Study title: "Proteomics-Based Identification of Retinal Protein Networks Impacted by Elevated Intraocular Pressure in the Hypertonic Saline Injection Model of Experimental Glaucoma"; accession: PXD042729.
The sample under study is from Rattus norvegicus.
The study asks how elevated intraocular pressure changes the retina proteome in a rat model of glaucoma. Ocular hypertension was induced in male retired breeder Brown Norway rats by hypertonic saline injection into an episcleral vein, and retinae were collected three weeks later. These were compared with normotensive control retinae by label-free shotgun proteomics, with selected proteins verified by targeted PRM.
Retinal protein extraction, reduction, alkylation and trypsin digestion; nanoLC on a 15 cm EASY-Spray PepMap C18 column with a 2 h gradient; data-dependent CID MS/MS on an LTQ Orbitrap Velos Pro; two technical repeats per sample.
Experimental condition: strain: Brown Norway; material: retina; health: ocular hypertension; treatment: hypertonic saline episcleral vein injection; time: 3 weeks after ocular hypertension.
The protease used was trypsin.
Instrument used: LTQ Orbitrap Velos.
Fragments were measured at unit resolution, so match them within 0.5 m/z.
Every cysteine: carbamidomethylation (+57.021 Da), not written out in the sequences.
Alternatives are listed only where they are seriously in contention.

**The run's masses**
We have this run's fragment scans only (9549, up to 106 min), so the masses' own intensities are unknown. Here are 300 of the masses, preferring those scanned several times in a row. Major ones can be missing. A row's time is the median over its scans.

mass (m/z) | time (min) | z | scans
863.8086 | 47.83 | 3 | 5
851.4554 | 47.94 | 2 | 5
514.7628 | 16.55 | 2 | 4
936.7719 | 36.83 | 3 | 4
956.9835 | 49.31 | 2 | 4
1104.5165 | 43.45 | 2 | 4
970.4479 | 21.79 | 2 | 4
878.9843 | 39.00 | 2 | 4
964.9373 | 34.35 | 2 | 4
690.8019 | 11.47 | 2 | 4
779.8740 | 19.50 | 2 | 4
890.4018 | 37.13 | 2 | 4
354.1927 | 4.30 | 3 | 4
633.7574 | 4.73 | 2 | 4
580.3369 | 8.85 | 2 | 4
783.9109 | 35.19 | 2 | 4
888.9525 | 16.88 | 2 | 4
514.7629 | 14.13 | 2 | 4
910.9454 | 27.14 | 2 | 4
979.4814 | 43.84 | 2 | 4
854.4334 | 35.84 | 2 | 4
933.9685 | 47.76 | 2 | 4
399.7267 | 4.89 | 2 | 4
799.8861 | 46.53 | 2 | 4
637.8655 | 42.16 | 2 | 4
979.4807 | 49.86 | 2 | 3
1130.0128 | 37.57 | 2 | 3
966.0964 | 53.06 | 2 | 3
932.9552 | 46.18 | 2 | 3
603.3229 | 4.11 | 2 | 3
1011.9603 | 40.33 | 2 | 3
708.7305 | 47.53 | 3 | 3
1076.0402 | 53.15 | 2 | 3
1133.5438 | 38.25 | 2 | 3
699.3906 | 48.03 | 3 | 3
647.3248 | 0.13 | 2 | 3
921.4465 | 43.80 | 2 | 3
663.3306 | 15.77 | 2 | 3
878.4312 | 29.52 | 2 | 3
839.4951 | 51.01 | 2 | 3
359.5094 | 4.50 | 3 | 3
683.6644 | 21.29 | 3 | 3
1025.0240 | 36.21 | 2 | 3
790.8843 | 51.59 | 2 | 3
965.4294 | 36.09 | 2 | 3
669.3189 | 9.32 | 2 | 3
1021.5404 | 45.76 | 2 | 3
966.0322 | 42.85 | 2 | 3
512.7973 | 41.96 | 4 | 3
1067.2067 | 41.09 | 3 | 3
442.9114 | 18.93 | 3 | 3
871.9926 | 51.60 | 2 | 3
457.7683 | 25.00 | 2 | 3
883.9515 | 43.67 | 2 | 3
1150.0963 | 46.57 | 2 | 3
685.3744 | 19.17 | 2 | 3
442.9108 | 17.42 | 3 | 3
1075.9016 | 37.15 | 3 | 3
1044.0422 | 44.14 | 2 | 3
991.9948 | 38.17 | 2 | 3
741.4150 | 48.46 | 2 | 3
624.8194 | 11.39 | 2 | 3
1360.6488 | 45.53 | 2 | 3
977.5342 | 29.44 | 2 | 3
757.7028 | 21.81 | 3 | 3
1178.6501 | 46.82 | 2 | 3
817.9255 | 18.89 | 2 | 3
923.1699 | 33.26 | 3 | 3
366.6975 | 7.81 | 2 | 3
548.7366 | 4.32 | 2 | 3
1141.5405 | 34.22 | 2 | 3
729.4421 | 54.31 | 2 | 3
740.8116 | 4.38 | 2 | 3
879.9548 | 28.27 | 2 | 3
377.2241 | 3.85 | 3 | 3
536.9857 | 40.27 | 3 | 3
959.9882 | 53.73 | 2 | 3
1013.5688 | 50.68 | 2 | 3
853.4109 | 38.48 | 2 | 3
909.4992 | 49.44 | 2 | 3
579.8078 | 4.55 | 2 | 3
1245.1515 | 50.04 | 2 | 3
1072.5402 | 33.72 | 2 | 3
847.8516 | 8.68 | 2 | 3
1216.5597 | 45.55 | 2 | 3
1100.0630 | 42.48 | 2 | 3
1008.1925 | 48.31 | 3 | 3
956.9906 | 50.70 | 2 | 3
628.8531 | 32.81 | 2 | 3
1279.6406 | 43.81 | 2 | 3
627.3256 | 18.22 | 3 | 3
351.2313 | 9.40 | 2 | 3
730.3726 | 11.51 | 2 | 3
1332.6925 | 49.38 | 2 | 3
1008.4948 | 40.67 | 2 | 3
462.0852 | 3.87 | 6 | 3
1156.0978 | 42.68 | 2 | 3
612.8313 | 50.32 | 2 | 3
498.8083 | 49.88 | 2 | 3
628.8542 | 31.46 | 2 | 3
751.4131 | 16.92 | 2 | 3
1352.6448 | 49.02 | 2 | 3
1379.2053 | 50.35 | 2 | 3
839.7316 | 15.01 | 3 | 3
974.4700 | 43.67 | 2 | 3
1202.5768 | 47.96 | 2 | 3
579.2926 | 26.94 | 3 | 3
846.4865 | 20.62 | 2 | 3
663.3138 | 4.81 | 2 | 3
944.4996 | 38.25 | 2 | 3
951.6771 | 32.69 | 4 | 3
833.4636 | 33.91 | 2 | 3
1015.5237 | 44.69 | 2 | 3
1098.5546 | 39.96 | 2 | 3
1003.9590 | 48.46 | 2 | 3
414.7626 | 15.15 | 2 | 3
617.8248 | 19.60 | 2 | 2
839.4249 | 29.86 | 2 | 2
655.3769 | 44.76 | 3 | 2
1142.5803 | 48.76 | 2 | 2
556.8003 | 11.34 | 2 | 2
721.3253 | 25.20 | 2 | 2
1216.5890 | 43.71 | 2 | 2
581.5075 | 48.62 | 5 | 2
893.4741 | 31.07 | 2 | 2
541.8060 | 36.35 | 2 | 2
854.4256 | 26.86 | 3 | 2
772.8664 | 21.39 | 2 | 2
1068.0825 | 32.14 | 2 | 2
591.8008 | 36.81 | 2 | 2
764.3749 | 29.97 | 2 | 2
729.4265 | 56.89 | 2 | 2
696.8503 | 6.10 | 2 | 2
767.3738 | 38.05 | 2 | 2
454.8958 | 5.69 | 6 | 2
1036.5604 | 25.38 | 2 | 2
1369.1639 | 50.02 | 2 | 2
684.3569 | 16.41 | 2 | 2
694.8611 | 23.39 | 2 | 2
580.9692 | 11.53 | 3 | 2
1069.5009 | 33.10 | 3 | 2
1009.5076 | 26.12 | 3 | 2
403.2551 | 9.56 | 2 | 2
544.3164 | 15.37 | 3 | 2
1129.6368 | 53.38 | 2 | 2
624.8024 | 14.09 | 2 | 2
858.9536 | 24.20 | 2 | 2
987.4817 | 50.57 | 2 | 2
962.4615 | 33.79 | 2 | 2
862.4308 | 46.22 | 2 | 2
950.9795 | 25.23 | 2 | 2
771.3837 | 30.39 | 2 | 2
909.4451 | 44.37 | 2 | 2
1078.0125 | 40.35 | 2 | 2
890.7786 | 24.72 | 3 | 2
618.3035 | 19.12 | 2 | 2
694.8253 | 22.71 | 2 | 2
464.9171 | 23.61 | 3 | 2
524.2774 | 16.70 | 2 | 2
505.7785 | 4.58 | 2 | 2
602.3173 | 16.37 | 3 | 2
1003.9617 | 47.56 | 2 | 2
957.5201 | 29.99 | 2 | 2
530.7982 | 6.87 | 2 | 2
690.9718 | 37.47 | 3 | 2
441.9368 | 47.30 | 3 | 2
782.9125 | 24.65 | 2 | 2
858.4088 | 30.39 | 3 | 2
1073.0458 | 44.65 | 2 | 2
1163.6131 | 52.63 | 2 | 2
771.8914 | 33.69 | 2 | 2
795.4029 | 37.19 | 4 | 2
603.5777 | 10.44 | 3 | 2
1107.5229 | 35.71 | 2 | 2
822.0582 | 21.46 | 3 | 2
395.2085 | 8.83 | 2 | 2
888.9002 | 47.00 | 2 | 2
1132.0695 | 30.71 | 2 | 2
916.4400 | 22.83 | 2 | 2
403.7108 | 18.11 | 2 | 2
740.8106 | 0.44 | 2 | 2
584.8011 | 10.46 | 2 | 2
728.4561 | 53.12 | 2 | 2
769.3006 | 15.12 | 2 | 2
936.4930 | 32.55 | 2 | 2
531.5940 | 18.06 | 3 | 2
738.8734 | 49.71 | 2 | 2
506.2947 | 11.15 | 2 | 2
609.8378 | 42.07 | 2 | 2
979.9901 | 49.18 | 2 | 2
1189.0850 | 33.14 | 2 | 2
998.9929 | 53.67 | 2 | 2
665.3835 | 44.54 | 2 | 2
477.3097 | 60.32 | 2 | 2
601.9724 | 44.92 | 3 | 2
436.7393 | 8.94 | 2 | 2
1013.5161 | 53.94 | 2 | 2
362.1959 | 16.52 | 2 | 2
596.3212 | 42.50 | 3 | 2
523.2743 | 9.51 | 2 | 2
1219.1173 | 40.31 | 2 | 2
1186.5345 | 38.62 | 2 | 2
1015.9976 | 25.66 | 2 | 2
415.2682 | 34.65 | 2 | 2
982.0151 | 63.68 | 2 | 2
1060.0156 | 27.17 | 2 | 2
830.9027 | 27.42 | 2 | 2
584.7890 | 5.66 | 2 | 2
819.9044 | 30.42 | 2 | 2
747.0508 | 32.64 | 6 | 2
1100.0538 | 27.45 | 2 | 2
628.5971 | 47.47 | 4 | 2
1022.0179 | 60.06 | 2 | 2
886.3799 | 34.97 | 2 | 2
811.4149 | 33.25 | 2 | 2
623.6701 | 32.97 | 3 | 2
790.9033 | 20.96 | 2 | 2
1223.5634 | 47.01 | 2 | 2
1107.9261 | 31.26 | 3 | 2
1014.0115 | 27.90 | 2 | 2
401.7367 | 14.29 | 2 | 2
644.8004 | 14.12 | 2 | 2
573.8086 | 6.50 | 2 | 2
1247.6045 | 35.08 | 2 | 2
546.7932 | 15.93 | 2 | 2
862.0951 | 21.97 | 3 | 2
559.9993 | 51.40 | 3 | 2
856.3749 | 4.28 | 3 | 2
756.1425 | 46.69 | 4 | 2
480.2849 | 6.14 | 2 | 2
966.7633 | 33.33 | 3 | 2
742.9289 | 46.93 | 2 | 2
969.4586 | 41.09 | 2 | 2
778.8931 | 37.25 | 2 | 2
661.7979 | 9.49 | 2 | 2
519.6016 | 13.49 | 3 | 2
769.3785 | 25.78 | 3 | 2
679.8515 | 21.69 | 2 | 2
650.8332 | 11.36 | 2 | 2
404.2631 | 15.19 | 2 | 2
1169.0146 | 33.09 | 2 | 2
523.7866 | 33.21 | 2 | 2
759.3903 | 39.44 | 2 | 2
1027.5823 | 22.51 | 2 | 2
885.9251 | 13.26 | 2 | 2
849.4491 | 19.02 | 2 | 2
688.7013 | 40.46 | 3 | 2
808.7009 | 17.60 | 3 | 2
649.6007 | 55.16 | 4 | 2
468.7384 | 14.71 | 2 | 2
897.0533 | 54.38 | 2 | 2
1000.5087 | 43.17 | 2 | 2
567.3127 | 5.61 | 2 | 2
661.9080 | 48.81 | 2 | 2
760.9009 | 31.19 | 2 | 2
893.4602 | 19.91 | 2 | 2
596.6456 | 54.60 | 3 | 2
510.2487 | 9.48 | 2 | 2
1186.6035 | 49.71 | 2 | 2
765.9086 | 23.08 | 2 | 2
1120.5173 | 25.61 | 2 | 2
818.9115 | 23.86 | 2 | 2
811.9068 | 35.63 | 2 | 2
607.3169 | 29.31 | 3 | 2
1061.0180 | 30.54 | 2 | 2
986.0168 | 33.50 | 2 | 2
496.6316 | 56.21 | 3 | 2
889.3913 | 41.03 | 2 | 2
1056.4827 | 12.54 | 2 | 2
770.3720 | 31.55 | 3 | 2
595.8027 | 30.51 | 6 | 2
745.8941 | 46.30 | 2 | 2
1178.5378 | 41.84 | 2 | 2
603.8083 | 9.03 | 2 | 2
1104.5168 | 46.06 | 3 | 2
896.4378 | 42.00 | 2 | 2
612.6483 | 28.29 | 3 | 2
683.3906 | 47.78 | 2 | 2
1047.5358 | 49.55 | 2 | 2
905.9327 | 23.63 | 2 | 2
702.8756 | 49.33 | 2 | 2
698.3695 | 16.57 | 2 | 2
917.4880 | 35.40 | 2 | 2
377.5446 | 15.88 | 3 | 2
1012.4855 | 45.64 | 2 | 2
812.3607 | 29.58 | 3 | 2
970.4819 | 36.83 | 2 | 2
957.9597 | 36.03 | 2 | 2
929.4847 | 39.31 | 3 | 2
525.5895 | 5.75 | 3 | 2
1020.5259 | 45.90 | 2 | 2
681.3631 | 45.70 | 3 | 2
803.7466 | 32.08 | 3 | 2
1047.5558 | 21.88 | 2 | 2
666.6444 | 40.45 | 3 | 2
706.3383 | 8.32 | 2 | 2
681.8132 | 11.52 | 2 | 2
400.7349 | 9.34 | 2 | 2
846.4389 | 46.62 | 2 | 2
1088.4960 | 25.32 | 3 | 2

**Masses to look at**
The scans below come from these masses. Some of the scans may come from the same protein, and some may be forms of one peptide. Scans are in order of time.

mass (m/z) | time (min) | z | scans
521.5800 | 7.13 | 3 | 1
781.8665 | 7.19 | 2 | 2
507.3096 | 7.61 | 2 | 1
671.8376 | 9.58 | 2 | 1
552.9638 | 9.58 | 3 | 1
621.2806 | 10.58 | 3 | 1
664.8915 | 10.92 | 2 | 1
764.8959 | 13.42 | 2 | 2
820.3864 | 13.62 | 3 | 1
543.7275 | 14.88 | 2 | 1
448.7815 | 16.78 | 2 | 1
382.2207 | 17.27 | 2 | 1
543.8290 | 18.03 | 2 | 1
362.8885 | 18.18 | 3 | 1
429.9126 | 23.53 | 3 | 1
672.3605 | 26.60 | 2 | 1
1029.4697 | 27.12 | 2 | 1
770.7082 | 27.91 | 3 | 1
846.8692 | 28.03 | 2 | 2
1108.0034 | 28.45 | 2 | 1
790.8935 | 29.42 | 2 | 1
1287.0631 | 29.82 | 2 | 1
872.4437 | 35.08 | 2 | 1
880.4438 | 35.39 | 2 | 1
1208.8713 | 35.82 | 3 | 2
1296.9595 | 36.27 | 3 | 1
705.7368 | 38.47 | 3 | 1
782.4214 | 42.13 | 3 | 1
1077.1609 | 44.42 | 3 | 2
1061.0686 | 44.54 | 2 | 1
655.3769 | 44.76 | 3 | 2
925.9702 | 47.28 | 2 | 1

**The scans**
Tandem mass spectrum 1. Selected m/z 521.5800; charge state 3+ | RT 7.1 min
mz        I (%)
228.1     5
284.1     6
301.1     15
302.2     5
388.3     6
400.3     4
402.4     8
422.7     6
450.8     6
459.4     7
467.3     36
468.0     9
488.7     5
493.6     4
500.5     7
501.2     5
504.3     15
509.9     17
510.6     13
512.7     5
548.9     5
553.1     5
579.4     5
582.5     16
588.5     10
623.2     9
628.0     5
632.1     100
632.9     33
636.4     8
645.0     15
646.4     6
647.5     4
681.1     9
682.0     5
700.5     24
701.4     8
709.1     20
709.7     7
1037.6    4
Peptide: YHVKCDNEEIQK
P(correct): 0.99
Peaks accounted for: 632.1 (y10++), 467.3 (y11+++), 700.5 (y11++), 709.1 (b11++), 582.5 (y9++), 645.0 (b10++), 301.1 (b2), 588.5 (b9++), 623.2 (y10-H2O++ or y10-NH3++), 402.4 (b6++), 459.4 (b7++), 388.3 (y3), 646.4 (y5), 579.4 (b9-H2O++), 400.3 (b3)

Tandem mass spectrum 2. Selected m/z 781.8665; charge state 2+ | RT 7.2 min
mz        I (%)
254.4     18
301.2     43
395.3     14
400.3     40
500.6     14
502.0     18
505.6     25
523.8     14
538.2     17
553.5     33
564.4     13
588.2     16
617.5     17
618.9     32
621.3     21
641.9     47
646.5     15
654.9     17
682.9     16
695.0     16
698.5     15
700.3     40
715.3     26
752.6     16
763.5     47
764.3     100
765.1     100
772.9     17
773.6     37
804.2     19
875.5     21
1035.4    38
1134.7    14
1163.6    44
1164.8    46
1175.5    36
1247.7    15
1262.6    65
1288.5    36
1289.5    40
The same neutral mass as scan 1, in a different charge state and at about the same time. Recurring here: that scan's b2, b3, b9++ and y5.
Peptide: YHVKCDNEEIQK
P(correct): 0.99
Peaks accounted for: 1262.6 (y10), 1163.6 (y9), 301.2 (b2), 400.3 (b3), 1035.4 (y8), 1288.5 (b10), 1175.5 (b9), 875.5 (y7), 772.9 (parent-H2O++), 588.2 (b9++), 646.5 (y5), 523.8 (b8++)

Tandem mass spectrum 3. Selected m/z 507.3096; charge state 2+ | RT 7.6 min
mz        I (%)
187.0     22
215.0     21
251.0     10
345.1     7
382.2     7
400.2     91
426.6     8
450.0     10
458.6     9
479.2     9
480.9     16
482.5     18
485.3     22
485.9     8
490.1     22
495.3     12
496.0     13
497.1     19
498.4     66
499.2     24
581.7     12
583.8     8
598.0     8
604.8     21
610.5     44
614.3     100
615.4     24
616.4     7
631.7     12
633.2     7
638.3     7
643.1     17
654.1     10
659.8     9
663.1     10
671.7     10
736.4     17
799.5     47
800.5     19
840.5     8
Peptide: TLGQPIKTR
P(correct): 0.85
Other possibilities: something else (0.15)
Peaks accounted for: 614.3 (y5), 400.2 (b4), 498.4 (parent-H2O++), 799.5 (y7), 610.5 (b6), 615.4 (y5 isotope), 187.0 (a2), 215.0 (b2), 497.1 (b5), 800.5 (y7 isotope), 479.2 (b5-H2O), 382.2 (b4-H2O)

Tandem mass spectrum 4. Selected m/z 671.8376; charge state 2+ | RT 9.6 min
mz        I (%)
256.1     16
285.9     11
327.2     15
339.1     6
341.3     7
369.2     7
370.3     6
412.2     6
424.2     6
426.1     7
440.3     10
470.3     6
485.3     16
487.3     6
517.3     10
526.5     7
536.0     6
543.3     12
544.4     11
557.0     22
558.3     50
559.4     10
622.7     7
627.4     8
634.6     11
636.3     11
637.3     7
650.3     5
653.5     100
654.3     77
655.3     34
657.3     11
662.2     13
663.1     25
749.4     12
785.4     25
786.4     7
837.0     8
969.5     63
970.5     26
Peptide: GGASTPSQVPAGGTR
P(correct): 0.90
Peaks accounted for: 969.5 (y10), 558.3 (y6 or b7), 970.5 (y10 isotope), 663.1 (parent-H2O++), 785.4 (y8 or b9), 485.3 (y10++), 657.3 (y7), 536.0 (y11++)

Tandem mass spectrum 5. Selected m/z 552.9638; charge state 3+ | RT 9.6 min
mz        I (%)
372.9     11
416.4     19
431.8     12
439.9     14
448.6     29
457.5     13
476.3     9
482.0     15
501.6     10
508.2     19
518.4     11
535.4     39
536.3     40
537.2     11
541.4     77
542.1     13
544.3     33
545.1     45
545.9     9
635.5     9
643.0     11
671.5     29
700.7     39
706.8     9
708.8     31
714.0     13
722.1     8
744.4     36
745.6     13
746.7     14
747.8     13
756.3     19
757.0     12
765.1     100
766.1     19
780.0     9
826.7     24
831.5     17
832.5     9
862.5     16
Peptide: KELQAAGKSPEELEK
P(correct): 0.99
Peaks accounted for: 765.1 (y14++), 700.7 (y13++), 744.4 (y6), 544.3 (y10++), 826.7 (b8), 416.4 (y7++), 831.5 (y7), 457.5 (b9++), 745.6 (y6 isotope), 372.9 (y6++), 518.4 (y4), 832.5 (y7 isotope)

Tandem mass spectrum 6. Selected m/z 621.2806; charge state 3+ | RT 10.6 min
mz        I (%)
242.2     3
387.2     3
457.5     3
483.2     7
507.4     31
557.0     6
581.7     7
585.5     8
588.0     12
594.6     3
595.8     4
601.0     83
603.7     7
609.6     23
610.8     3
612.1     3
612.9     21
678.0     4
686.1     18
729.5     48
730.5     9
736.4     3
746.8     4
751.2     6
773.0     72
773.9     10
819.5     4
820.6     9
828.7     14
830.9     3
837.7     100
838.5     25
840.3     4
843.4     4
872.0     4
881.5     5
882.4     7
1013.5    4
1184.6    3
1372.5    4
Peptide: TSESSEEVPEEEPEKR
P(correct): 0.90
Peaks accounted for: 837.7 (y14++), 773.0 (y13++), 729.5 (y12++), 507.4 (y8++), 686.1 (y11++), 828.7 (y14-H2O++ or y14-NH3++), 588.0 (y15+++), 557.0 (y9++), 872.0 (y15-H2O++), 1013.5 (y8), 387.2 (b4-H2O)

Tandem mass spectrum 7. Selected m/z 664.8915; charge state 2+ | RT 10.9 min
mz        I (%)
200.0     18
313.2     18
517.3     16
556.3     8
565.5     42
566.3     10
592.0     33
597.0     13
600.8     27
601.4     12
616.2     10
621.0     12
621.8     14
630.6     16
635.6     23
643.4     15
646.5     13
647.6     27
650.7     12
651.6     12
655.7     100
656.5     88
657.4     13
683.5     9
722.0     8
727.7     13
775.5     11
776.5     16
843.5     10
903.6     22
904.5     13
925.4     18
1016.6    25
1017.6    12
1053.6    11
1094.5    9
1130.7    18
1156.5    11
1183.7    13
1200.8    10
Peptide: AQLLKEELKEK
P(correct): 0.99
Peaks accounted for: 655.7 (parent-H2O++), 565.5 (y9++), 592.0 (b10++), 1016.6 (y8), 903.6 (y7), 925.4 (b8), 200.0 (b2), 313.2 (b3), 517.3 (y4), 646.5 (y5), 904.5 (y7 isotope), 1017.6 (y8 isotope), 775.5 (y6), 1053.6 (b9), 683.5 (b6)

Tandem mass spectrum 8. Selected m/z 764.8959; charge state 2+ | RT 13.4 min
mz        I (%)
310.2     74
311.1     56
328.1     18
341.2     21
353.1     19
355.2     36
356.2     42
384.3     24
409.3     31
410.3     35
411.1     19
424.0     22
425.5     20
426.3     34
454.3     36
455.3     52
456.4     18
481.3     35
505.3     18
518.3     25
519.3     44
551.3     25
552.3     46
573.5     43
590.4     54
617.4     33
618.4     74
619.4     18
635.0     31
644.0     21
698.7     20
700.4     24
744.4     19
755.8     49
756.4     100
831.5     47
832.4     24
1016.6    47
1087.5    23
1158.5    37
Relative to scan 5, the neutral mass is about 128.09 Da lighter. Shared peaks include scan 5's y4, y6, y7 and y13++.
Peptide: ELQAAGKSPEELEK
P(correct): 0.99
Peaks accounted for: 755.8 (parent-H2O++), 1016.6 (y9), 831.5 (y7), 552.3 (b6-H2O), 1158.5 (y11), 518.3 (y4), 700.4 (y13++), 832.4 (y7 isotope), 1087.5 (y10), 644.0 (y12++), 353.1 (b3-H2O), 744.4 (y6)

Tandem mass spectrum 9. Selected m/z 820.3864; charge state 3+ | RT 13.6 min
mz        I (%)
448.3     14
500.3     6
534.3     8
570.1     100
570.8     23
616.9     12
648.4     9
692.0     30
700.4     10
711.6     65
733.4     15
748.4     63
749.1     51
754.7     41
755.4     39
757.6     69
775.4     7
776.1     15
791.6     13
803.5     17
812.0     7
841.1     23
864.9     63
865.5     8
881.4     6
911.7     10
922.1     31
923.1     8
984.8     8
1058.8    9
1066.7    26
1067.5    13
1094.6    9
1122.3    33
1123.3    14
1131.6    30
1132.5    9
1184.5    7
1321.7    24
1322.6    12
Peptide: VVECEDGSSDKDARPALETQPR
P(correct): 0.90
Peaks accounted for: 570.1 (y10++), 711.6 (y19+++), 864.9 (y16++), 749.1 (y13++), 754.7 (y20+++), 922.1 (y17++), 1066.7 (y19++), 1321.7 (b12), 1322.6 (b12 isotope), 911.7 (y8), 1094.6 (b20++), 534.3 (y9++)

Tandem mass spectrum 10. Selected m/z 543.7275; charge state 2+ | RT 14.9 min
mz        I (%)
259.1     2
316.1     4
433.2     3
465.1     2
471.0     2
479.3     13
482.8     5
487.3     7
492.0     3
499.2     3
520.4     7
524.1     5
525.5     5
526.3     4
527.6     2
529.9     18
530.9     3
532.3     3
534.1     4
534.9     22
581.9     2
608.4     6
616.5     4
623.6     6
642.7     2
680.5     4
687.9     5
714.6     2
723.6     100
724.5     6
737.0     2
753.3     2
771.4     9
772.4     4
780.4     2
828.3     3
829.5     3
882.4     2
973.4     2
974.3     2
Peptide: unknown

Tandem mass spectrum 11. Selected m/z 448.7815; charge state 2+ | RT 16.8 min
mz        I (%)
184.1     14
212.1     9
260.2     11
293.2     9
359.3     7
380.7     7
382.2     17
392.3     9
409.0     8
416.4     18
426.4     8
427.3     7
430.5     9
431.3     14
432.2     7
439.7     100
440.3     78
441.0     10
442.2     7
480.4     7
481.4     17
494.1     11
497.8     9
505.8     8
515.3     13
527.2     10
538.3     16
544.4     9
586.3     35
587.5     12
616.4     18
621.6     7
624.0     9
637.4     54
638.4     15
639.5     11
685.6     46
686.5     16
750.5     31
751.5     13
Peptide: unassigned

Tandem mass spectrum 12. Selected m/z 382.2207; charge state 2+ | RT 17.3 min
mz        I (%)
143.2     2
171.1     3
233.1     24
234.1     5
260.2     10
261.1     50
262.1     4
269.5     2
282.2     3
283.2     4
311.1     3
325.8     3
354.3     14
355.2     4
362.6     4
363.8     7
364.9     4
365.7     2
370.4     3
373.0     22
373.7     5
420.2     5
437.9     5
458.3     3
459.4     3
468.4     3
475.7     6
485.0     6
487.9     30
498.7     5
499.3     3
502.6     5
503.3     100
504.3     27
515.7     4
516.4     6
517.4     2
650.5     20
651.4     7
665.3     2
Peptide: none found

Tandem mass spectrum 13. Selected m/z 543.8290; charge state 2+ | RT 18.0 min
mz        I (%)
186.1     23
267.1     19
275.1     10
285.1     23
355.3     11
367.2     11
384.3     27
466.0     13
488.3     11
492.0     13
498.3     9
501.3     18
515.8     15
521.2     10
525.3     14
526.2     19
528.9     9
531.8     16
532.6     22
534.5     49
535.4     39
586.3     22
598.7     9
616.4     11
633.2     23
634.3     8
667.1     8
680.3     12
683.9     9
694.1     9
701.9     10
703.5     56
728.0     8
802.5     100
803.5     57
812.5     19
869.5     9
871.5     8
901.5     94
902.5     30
Peptide: GKVVSDLLGAK
P(correct): 0.99
Peaks accounted for: 802.5 (y8), 901.5 (y9), 803.5 (y8 isotope), 703.5 (y7), 534.5 (parent-H2O++), 902.5 (y9 isotope), 384.3 (b4), 186.1 (b2), 285.1 (b3), 586.3 (b6), 812.5 (b8), 267.1 (b3-H2O), 501.3 (y5), 616.4 (y6), 367.2 (b4-NH3), 275.1 (y3), 869.5 (b9)

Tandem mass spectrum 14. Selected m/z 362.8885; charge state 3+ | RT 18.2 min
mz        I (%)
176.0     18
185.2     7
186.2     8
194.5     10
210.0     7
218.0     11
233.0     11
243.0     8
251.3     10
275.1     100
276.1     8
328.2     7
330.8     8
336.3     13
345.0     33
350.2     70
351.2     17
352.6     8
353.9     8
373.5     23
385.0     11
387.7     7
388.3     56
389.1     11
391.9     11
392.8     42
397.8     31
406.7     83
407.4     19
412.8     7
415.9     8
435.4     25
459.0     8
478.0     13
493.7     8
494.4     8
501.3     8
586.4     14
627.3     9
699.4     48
The same neutral mass as scan 13, at another charge and at about the same time. Shared peaks include that scan's b2, b6, y3 and y5.
Peptide: GKVVSDLLGAK
P(correct): 0.99
Peaks accounted for: 275.1 (y3), 406.7 (b8++), 350.2 (b7++), 388.3 (y4), 699.4 (b7), 397.8 (b8-H2O++), 435.4 (b9++), 586.4 (b6), 218.0 (y2), 251.3 (y5++), 186.2 (b2), 352.6 (y7++), 501.3 (y5)

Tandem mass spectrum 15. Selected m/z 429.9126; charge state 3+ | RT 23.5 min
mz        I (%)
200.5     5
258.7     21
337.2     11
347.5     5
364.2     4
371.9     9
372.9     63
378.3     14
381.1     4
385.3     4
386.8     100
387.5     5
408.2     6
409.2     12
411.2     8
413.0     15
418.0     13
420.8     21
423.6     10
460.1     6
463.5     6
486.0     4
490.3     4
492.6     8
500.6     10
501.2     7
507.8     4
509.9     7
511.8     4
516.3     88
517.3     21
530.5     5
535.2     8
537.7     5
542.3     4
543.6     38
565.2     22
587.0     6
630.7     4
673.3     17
Peptide: no peptide assigned

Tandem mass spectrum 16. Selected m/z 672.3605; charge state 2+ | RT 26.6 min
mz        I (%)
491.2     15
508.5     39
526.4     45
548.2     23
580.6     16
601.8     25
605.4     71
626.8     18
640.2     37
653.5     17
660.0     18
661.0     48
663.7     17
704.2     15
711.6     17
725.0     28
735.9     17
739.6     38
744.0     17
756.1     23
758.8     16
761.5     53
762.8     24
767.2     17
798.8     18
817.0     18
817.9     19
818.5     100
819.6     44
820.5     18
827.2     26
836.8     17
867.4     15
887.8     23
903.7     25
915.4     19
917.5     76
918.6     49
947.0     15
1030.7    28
Peptide: EALIVGGVGCNVR
P(correct): 0.99
Peaks accounted for: 818.5 (y8), 917.5 (y9), 605.4 (y5), 761.5 (y7), 918.6 (y9 isotope), 526.4 (b5), 819.6 (y8 isotope), 508.5 (b5-H2O), 739.6 (b8), 640.2 (b7), 1030.7 (y10), 548.2 (y4), 663.7 (parent-H2O++)

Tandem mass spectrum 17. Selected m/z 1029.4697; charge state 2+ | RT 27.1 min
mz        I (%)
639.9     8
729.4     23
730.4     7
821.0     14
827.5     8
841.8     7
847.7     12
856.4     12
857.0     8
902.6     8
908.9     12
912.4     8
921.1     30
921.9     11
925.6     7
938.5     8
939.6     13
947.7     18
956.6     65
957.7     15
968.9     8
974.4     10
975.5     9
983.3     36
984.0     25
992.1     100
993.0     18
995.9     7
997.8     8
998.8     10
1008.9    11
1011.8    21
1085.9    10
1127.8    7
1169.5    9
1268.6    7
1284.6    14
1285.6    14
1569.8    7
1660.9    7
Peptide: RLQN[Deamidated]GEQEEAGAGDLAAEAAG
P(correct): 0.80
Other possibilities: RLQNGEQ[Deamidated]EEAGAGDLAAEAAG (0.10); RLQ[Deamidated]NGEQEEAGAGDLAAEAAG (0.05)
The peaks do not settle the modification site.
Fragments explained for the first candidate: 992.1 (b20++), 956.6 (b8), 983.3 (b20-H2O++), 921.1 (b18++), 957.7 (b8 isotope), 821.0 (b16++), 1284.6 (b12), 939.6 (b8-NH3), 827.5 (b7), 938.5 (b8-H2O), 902.6 (y11), 1660.9 (y18), 1569.8 (b15)

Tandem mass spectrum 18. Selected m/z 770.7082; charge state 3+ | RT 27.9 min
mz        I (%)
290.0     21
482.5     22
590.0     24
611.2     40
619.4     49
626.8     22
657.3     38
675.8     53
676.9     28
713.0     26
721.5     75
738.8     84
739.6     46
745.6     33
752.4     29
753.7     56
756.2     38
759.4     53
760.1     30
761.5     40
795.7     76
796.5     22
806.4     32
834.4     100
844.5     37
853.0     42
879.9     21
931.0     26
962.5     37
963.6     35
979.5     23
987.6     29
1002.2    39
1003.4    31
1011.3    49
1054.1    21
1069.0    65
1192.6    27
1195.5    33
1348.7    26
Peptide: GVEAARDNMFSGLKINSTEDR
P(correct): 0.90
Peaks accounted for: 834.4 (y7), 738.8 (b14++), 795.7 (b15++), 721.5 (y6), 675.8 (y18+++), 1011.3 (b19++), 1002.2 (b19-H2O++), 962.5 (y8), 806.4 (y14++), 713.0 (b20+++ or y19-H2O+++), 1348.7 (b13), 590.0 (b11++), 290.0 (y2)

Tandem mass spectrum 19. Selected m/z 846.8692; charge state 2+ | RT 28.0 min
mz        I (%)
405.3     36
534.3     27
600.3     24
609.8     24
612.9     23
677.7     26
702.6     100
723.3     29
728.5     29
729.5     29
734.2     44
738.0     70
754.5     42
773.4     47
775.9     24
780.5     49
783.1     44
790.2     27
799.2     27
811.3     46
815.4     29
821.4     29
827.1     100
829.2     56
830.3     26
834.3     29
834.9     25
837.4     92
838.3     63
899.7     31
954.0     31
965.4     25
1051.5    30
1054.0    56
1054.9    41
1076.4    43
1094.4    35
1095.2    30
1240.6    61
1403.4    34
Peptide: FAAYFQQGDMESNGK
P(correct): 0.99
Peaks accounted for: 702.6 (y12++), 837.4 (y8), 738.0 (y13++), 1240.6 (y11), 780.5 (y7), 773.4 (y14++), 405.3 (y4), 1403.4 (y12), 728.5 (b6), 534.3 (y5), 965.4 (y9), 600.3 (b5)

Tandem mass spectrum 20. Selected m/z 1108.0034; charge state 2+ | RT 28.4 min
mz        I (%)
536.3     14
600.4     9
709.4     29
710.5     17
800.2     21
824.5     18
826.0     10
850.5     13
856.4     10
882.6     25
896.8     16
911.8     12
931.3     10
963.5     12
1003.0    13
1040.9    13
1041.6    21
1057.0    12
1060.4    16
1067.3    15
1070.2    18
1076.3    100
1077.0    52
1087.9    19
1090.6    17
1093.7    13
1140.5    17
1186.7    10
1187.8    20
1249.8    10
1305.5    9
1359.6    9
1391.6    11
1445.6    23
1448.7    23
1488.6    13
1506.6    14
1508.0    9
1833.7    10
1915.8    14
Against scan 19, this peptide measures about 522.27 Da heavier. The peaks in common include scan 19's b5. Moved by the same mass, divided by the ion's charge: scan 19's y8 to 1359.6 (y12 here), y12++ to 963.5 (y16++ here).
Peptide: FAAYFQQGDM[Oxidation]ESN[Deamidated]GKYITK
P(correct): 0.90
Peaks accounted for: 709.4 (y6), 1187.8 (y10), 824.5 (y7), 1506.6 (b13), 1488.6 (b13-H2O), 963.5 (y16++), 1391.6 (b12), 856.4 (b7), 1359.6 (y12), 600.4 (b5)

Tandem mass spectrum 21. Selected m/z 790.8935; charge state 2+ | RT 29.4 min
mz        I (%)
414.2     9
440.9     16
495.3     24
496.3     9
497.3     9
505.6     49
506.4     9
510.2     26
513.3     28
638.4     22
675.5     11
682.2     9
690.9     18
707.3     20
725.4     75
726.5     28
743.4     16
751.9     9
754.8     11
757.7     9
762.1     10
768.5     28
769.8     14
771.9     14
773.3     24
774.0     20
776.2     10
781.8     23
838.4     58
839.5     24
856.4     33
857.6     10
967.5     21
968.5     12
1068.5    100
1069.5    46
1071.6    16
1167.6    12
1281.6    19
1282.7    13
Peptide: EAVNVTEISQYEAK
P(correct): 0.99
Peaks accounted for: 1068.5 (y9), 725.4 (y6), 838.4 (y7), 1069.5 (y9 isotope), 856.4 (b8), 726.5 (y6 isotope), 513.3 (b5), 510.2 (y4), 839.5 (y7 isotope), 495.3 (b5-H2O), 781.8 (parent-H2O++), 638.4 (y5), 967.5 (y8), 707.3 (y6-H2O), 1281.6 (y11), 690.9 (y12++), 1071.6 (b10), 743.4 (b7), 1282.7 (y11 isotope), 968.5 (y8 isotope), 1167.6 (y10), 857.6 (b8 isotope), 414.2 (b4)

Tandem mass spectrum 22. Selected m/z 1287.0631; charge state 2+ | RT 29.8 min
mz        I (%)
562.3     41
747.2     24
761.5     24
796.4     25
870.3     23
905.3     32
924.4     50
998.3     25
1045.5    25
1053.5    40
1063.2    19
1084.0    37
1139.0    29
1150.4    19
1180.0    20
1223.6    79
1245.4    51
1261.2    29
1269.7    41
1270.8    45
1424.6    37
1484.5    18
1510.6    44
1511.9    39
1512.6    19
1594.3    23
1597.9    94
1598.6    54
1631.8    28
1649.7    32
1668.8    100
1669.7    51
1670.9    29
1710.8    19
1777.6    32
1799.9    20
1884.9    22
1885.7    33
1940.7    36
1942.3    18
Peptide: SQSEEQSEASSEQLEQYAQSAEK
P(correct): 0.90
Peaks accounted for: 1668.8 (y15), 1597.9 (y14), 1669.7 (y15 isotope), 924.4 (y8), 1510.6 (y13), 562.3 (y5), 1053.5 (y9), 1940.7 (b17), 1777.6 (b16), 1649.7 (b15), 905.3 (b8), 1045.5 (b10-H2O), 796.4 (y7), 1884.9 (y17), 1150.4 (b11), 1063.2 (b10 or y19-NH3++)

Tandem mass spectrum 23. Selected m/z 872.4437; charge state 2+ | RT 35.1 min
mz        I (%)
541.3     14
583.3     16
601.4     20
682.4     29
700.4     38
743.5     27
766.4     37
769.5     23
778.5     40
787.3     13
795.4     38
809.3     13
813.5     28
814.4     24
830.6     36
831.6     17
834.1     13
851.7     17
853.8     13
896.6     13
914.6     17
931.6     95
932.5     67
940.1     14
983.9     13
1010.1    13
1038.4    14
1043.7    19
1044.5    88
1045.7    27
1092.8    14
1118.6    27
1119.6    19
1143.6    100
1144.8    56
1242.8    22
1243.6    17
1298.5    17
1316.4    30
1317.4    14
Peptide: MGPDTVVITSSDLPSPK
P(correct): 0.99
Peaks accounted for: 1143.6 (y11), 931.6 (y9), 1044.5 (y10), 932.5 (y9 isotope), 778.5 (y15++), 700.4 (b7), 830.6 (y8), 682.4 (b7-H2O), 813.5 (b8), 1045.7 (y10 isotope), 743.5 (y7), 1242.8 (y12), 601.4 (b6), 1243.6 (y12 isotope), 914.6 (b9), 831.6 (y8 isotope), 583.3 (b6-H2O), 541.3 (y5), 896.6 (b9-H2O)

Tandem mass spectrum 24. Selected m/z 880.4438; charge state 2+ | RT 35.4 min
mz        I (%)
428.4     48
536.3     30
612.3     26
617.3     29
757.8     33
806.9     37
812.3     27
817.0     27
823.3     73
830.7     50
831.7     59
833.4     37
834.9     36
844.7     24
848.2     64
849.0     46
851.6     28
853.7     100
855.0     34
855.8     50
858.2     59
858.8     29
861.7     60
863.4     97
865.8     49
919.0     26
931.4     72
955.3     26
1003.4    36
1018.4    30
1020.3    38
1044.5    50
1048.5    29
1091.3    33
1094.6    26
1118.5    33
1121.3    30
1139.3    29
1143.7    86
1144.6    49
Compared with scan 23, the neutral mass is about 16.00 Da heavier. Recurring here: scan 23's y8, y9, y10 and y11. Shifted by that mass: that scan's b6 to 617.3.
Peptide: M[Oxidation]GPDTVVITSSDLPSPK
P(correct): 0.90
Peaks accounted for: 1143.7 (y11), 931.4 (y9), 830.7 (y8), 1044.5 (y10), 1144.6 (y11 isotope), 428.4 (y4), 806.9 (y16++), 617.3 (b6), 812.3 (y8-H2O or b8-NH3)

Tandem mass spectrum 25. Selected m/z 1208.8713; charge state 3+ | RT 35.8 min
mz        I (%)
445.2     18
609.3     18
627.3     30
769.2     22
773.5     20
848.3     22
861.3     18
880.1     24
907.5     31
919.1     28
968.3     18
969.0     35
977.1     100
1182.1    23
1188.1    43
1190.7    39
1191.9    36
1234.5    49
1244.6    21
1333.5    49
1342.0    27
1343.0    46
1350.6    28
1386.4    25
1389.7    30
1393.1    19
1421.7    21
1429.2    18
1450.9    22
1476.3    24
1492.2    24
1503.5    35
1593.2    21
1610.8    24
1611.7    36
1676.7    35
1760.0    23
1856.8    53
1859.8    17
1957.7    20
Peptide: FQESEFSSSQGEDENSAQTSPMASVNKIEYAAR
P(correct): 0.90
Peaks accounted for: 1234.5 (y23++), 919.1 (y17++), 1342.0 (y25++), 1610.8 (y30++), 769.2 (y14++), 609.3 (y5), 1429.2 (y27++), 1859.8 (b17)

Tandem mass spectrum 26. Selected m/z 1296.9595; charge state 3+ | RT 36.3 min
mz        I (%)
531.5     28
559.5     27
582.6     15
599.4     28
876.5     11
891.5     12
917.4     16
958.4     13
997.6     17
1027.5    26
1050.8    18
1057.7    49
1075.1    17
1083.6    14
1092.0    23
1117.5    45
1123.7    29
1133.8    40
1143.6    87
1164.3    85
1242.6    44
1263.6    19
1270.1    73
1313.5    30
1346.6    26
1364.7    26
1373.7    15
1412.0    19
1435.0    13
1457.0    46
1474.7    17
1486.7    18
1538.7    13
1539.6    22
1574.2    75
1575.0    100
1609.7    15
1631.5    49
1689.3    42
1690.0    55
Peptide: EAVNVTEISQYEAKRPVSGEYGPAAVPECEPGLGER
P(correct): 0.90
Peaks accounted for: 1143.6 (y10), 1164.3 (y22++), 1574.2 (y29++), 1631.5 (b30++), 1242.6 (y11), 1689.3 (y31++), 1313.5 (y12), 531.5 (y5), 1364.7 (b26-H2O++), 1346.6 (b12-NH3), 1263.6 (y24++), 1486.7 (b28++), 917.4 (y8), 1373.7 (b26++), 1538.7 (y15), 958.4 (b17++)

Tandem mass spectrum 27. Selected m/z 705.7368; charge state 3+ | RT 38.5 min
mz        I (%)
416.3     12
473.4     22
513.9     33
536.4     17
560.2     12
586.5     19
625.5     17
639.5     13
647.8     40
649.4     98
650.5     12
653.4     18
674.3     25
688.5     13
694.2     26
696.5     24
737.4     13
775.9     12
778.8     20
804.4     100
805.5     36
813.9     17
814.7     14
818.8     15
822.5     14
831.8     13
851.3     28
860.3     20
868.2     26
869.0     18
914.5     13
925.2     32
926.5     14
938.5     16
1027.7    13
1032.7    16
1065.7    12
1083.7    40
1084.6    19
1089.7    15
Peptide: LGPLQGKQPIGPEDVLGLQR
P(correct): 0.90
Peaks accounted for: 804.4 (y15++), 649.4 (y18+++ or b13-H2O++), 1083.7 (y10), 647.8 (y12++), 513.9 (y9++), 868.2 (y16++), 473.4 (y4), 586.5 (y5), 1084.6 (y10 isotope), 536.4 (b11-H2O++ or y15+++), 1032.7 (b10), 1089.7 (b11), 416.3 (y3)

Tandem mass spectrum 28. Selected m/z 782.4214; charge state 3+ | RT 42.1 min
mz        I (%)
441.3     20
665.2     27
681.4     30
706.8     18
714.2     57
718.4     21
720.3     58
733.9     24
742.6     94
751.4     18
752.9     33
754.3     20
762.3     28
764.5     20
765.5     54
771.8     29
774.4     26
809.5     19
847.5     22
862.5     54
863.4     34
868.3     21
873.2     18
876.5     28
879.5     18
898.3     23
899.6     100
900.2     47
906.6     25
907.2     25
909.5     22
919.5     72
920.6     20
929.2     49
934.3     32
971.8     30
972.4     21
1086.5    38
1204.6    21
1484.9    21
Peptide: KIAQPTLLLYVDAGPETMTQR
P(correct): 0.90
Peaks accounted for: 742.6 (b14++), 919.5 (y8), 714.2 (b13++), 862.5 (y7), 765.5 (y6), 1086.5 (b20++), 863.4 (y7 isotope), 971.8 (b18++), 972.4 (y9-H2O), 1204.6 (y11), 920.6 (y8 isotope), 441.3 (b4)

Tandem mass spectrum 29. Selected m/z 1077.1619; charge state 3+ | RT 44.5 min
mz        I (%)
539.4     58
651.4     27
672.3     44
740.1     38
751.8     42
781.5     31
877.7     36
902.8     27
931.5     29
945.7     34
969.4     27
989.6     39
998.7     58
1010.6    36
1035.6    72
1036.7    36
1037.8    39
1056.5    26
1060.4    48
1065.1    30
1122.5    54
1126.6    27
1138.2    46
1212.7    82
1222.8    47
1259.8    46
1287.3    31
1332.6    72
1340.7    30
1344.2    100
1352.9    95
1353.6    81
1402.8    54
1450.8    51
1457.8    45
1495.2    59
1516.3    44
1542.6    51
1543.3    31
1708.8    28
Peptide: KIANVPNTEEDEHFCDFVDSLTEYQTK
P(correct): 0.60
Other possibilities: something else (0.40)
Peaks accounted for: 1352.9 (y22++), 539.4 (y4), 1542.6 (b26++), 945.7 (y15++), 1340.7 (b12), 651.4 (y5-NH3), 969.4 (y8)

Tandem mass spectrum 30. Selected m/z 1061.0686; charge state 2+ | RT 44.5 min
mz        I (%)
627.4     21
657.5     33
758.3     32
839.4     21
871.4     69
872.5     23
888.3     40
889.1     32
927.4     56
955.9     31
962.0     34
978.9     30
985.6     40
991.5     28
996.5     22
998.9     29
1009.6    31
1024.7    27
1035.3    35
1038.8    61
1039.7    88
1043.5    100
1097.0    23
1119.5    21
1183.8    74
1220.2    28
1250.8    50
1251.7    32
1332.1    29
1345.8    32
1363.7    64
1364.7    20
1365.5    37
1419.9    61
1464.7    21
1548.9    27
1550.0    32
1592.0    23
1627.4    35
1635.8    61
Peptide: TPFQVEHVAQLLTGNPELK
P(correct): 0.99
Peaks accounted for: 1183.8 (y11), 1363.7 (b12), 1419.9 (y13), 1635.8 (b15), 1250.8 (b11), 962.0 (y17++), 657.5 (y6), 1345.8 (b12-H2O), 1550.0 (y14 isotope), 1251.7 (b11 isotope), 1009.6 (b9), 991.5 (b9-H2O), 1548.9 (y14), 839.4 (b7), 1364.7 (b12 isotope)

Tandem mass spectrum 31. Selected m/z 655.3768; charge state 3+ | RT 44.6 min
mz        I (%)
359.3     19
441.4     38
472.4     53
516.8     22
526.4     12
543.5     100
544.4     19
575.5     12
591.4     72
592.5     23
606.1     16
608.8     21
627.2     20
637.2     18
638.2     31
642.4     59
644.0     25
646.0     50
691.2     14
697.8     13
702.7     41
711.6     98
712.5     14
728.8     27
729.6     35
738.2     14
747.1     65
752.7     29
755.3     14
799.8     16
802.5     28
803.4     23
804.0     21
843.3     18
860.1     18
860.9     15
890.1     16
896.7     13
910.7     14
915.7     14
Peptide: GKLPIVNDQDELVAIIAR
P(correct): 0.99
Peaks accounted for: 543.5 (y5), 711.6 (b13++), 747.1 (b14++), 642.4 (y6), 472.4 (y4), 728.8 (y13++), 359.3 (y3), 544.4 (y5 isotope), 860.1 (b16++), 890.1 (y16++), 526.4 (y5-NH3)

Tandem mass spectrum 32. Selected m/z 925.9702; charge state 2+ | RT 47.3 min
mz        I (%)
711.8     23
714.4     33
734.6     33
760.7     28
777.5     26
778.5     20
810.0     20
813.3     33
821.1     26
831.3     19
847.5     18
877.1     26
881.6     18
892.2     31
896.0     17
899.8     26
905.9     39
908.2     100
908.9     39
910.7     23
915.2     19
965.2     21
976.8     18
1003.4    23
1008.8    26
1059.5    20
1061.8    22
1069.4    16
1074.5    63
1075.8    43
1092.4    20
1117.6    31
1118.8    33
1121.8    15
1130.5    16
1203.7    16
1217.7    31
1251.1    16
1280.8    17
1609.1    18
Peptide: AHLLAEVIENLECDPK
P(correct): 0.90
Peaks accounted for: 734.6 (b7), 1117.6 (y9), 881.6 (y15-H2O++), 976.8 (b9), 847.5 (b8), 1203.7 (b11)

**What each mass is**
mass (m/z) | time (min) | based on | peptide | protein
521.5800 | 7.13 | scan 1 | YHVKCDNEEIQK | Pde6a
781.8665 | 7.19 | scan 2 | YHVKCDNEEIQK | Pde6a
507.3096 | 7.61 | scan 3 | TLGQPIKTR | Hspa4
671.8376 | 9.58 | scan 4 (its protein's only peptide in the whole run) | GGASTPSQVPAGGTR | Samd11 (rests on one peptide)
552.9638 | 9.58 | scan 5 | KELQAAGKSPEELEK | Gpi
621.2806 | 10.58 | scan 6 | TSESSEEVPEEEPEKR | Fam169a
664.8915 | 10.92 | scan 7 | AQLLKEELKEK | Ptgds
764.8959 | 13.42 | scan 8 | ELQAAGKSPEELEK | Gpi
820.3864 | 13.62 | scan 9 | VVECEDGSSDKDARPALETQPR | Fam169a
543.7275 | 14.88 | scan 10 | unknown | -
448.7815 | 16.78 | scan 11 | unknown | -
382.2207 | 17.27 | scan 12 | unknown | -
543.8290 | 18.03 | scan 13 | GKVVSDLLGAK | Pde6a
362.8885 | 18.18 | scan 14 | GKVVSDLLGAK | Pde6a
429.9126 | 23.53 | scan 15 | unknown | -
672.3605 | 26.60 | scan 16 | EALIVGGVGCNVR | Osgep
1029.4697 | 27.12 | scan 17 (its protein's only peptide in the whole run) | RLQN[Deamidated]GEQEEAGAGDLAAEAAG (site uncertain) | Guca1a (rests on one peptide)
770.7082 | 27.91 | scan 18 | GVEAARDNMFSGLKINSTEDR | Gpi
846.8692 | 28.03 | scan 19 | FAAYFQQGDMESNGK | Gpi
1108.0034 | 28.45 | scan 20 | FAAYFQQGDM[Oxidation]ESN[Deamidated]GKYITK | Gpi
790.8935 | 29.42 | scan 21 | EAVNVTEISQYEAK | Fam169a
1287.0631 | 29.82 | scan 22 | SQSEEQSEASSEQLEQYAQSAEK | Fam169a
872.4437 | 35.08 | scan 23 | MGPDTVVITSSDLPSPK | Pdxk
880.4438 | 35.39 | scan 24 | M[Oxidation]GPDTVVITSSDLPSPK | Pdxk
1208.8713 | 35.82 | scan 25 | FQESEFSSSQGEDENSAQTSPMASVNKIEYAAR | Fam169a
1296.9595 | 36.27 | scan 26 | EAVNVTEISQYEAKRPVSGEYGPAAVPECEPGLGER | Fam169a
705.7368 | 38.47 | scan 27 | LGPLQGKQPIGPEDVLGLQR | Unc119
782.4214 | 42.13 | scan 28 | KIAQPTLLLYVDAGPETMTQR | Ak1
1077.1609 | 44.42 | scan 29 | KIANVPNTEEDEHFCDFVDSLTEYQTK (uncertain) | Pde6a, if the peptide is right
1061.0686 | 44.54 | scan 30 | TPFQVEHVAQLLTGNPELK | Dcps
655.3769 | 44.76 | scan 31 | GKLPIVNDQDELVAIIAR | Impdh1
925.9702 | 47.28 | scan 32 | AHLLAEVIENLECDPK | Dcps

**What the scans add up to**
- Scans 1, 2, 13 and 14: 2 peptides of Phosphodiesterase (Pde6a, D3Z8C9). These scans cover residues 30-40 and 456-467 of its 860 residues. Scan 29 may belong here too.
- Scans 5, 8, 18, 19 and 20: 5 peptides of Glucose-6-phosphate isomerase (Gpi, Q6P6V0). These scans cover residues 76-96, 348-366 and 447-461 of its 558 residues.
- Scans 6, 9, 21, 22, 25 and 26: 6 peptides of Family with sequence similarity 169, member A (Fam169a, A0A8I6G2A6). These scans cover residues 264-299, 343-413 and 605-627 of its 666 residues.
- Scans 30 and 32: 2 peptides of m7GpppX diphosphatase (Dcps, Q8K4F7). These scans cover residues 86-104 and 294-309 of its 336 residues.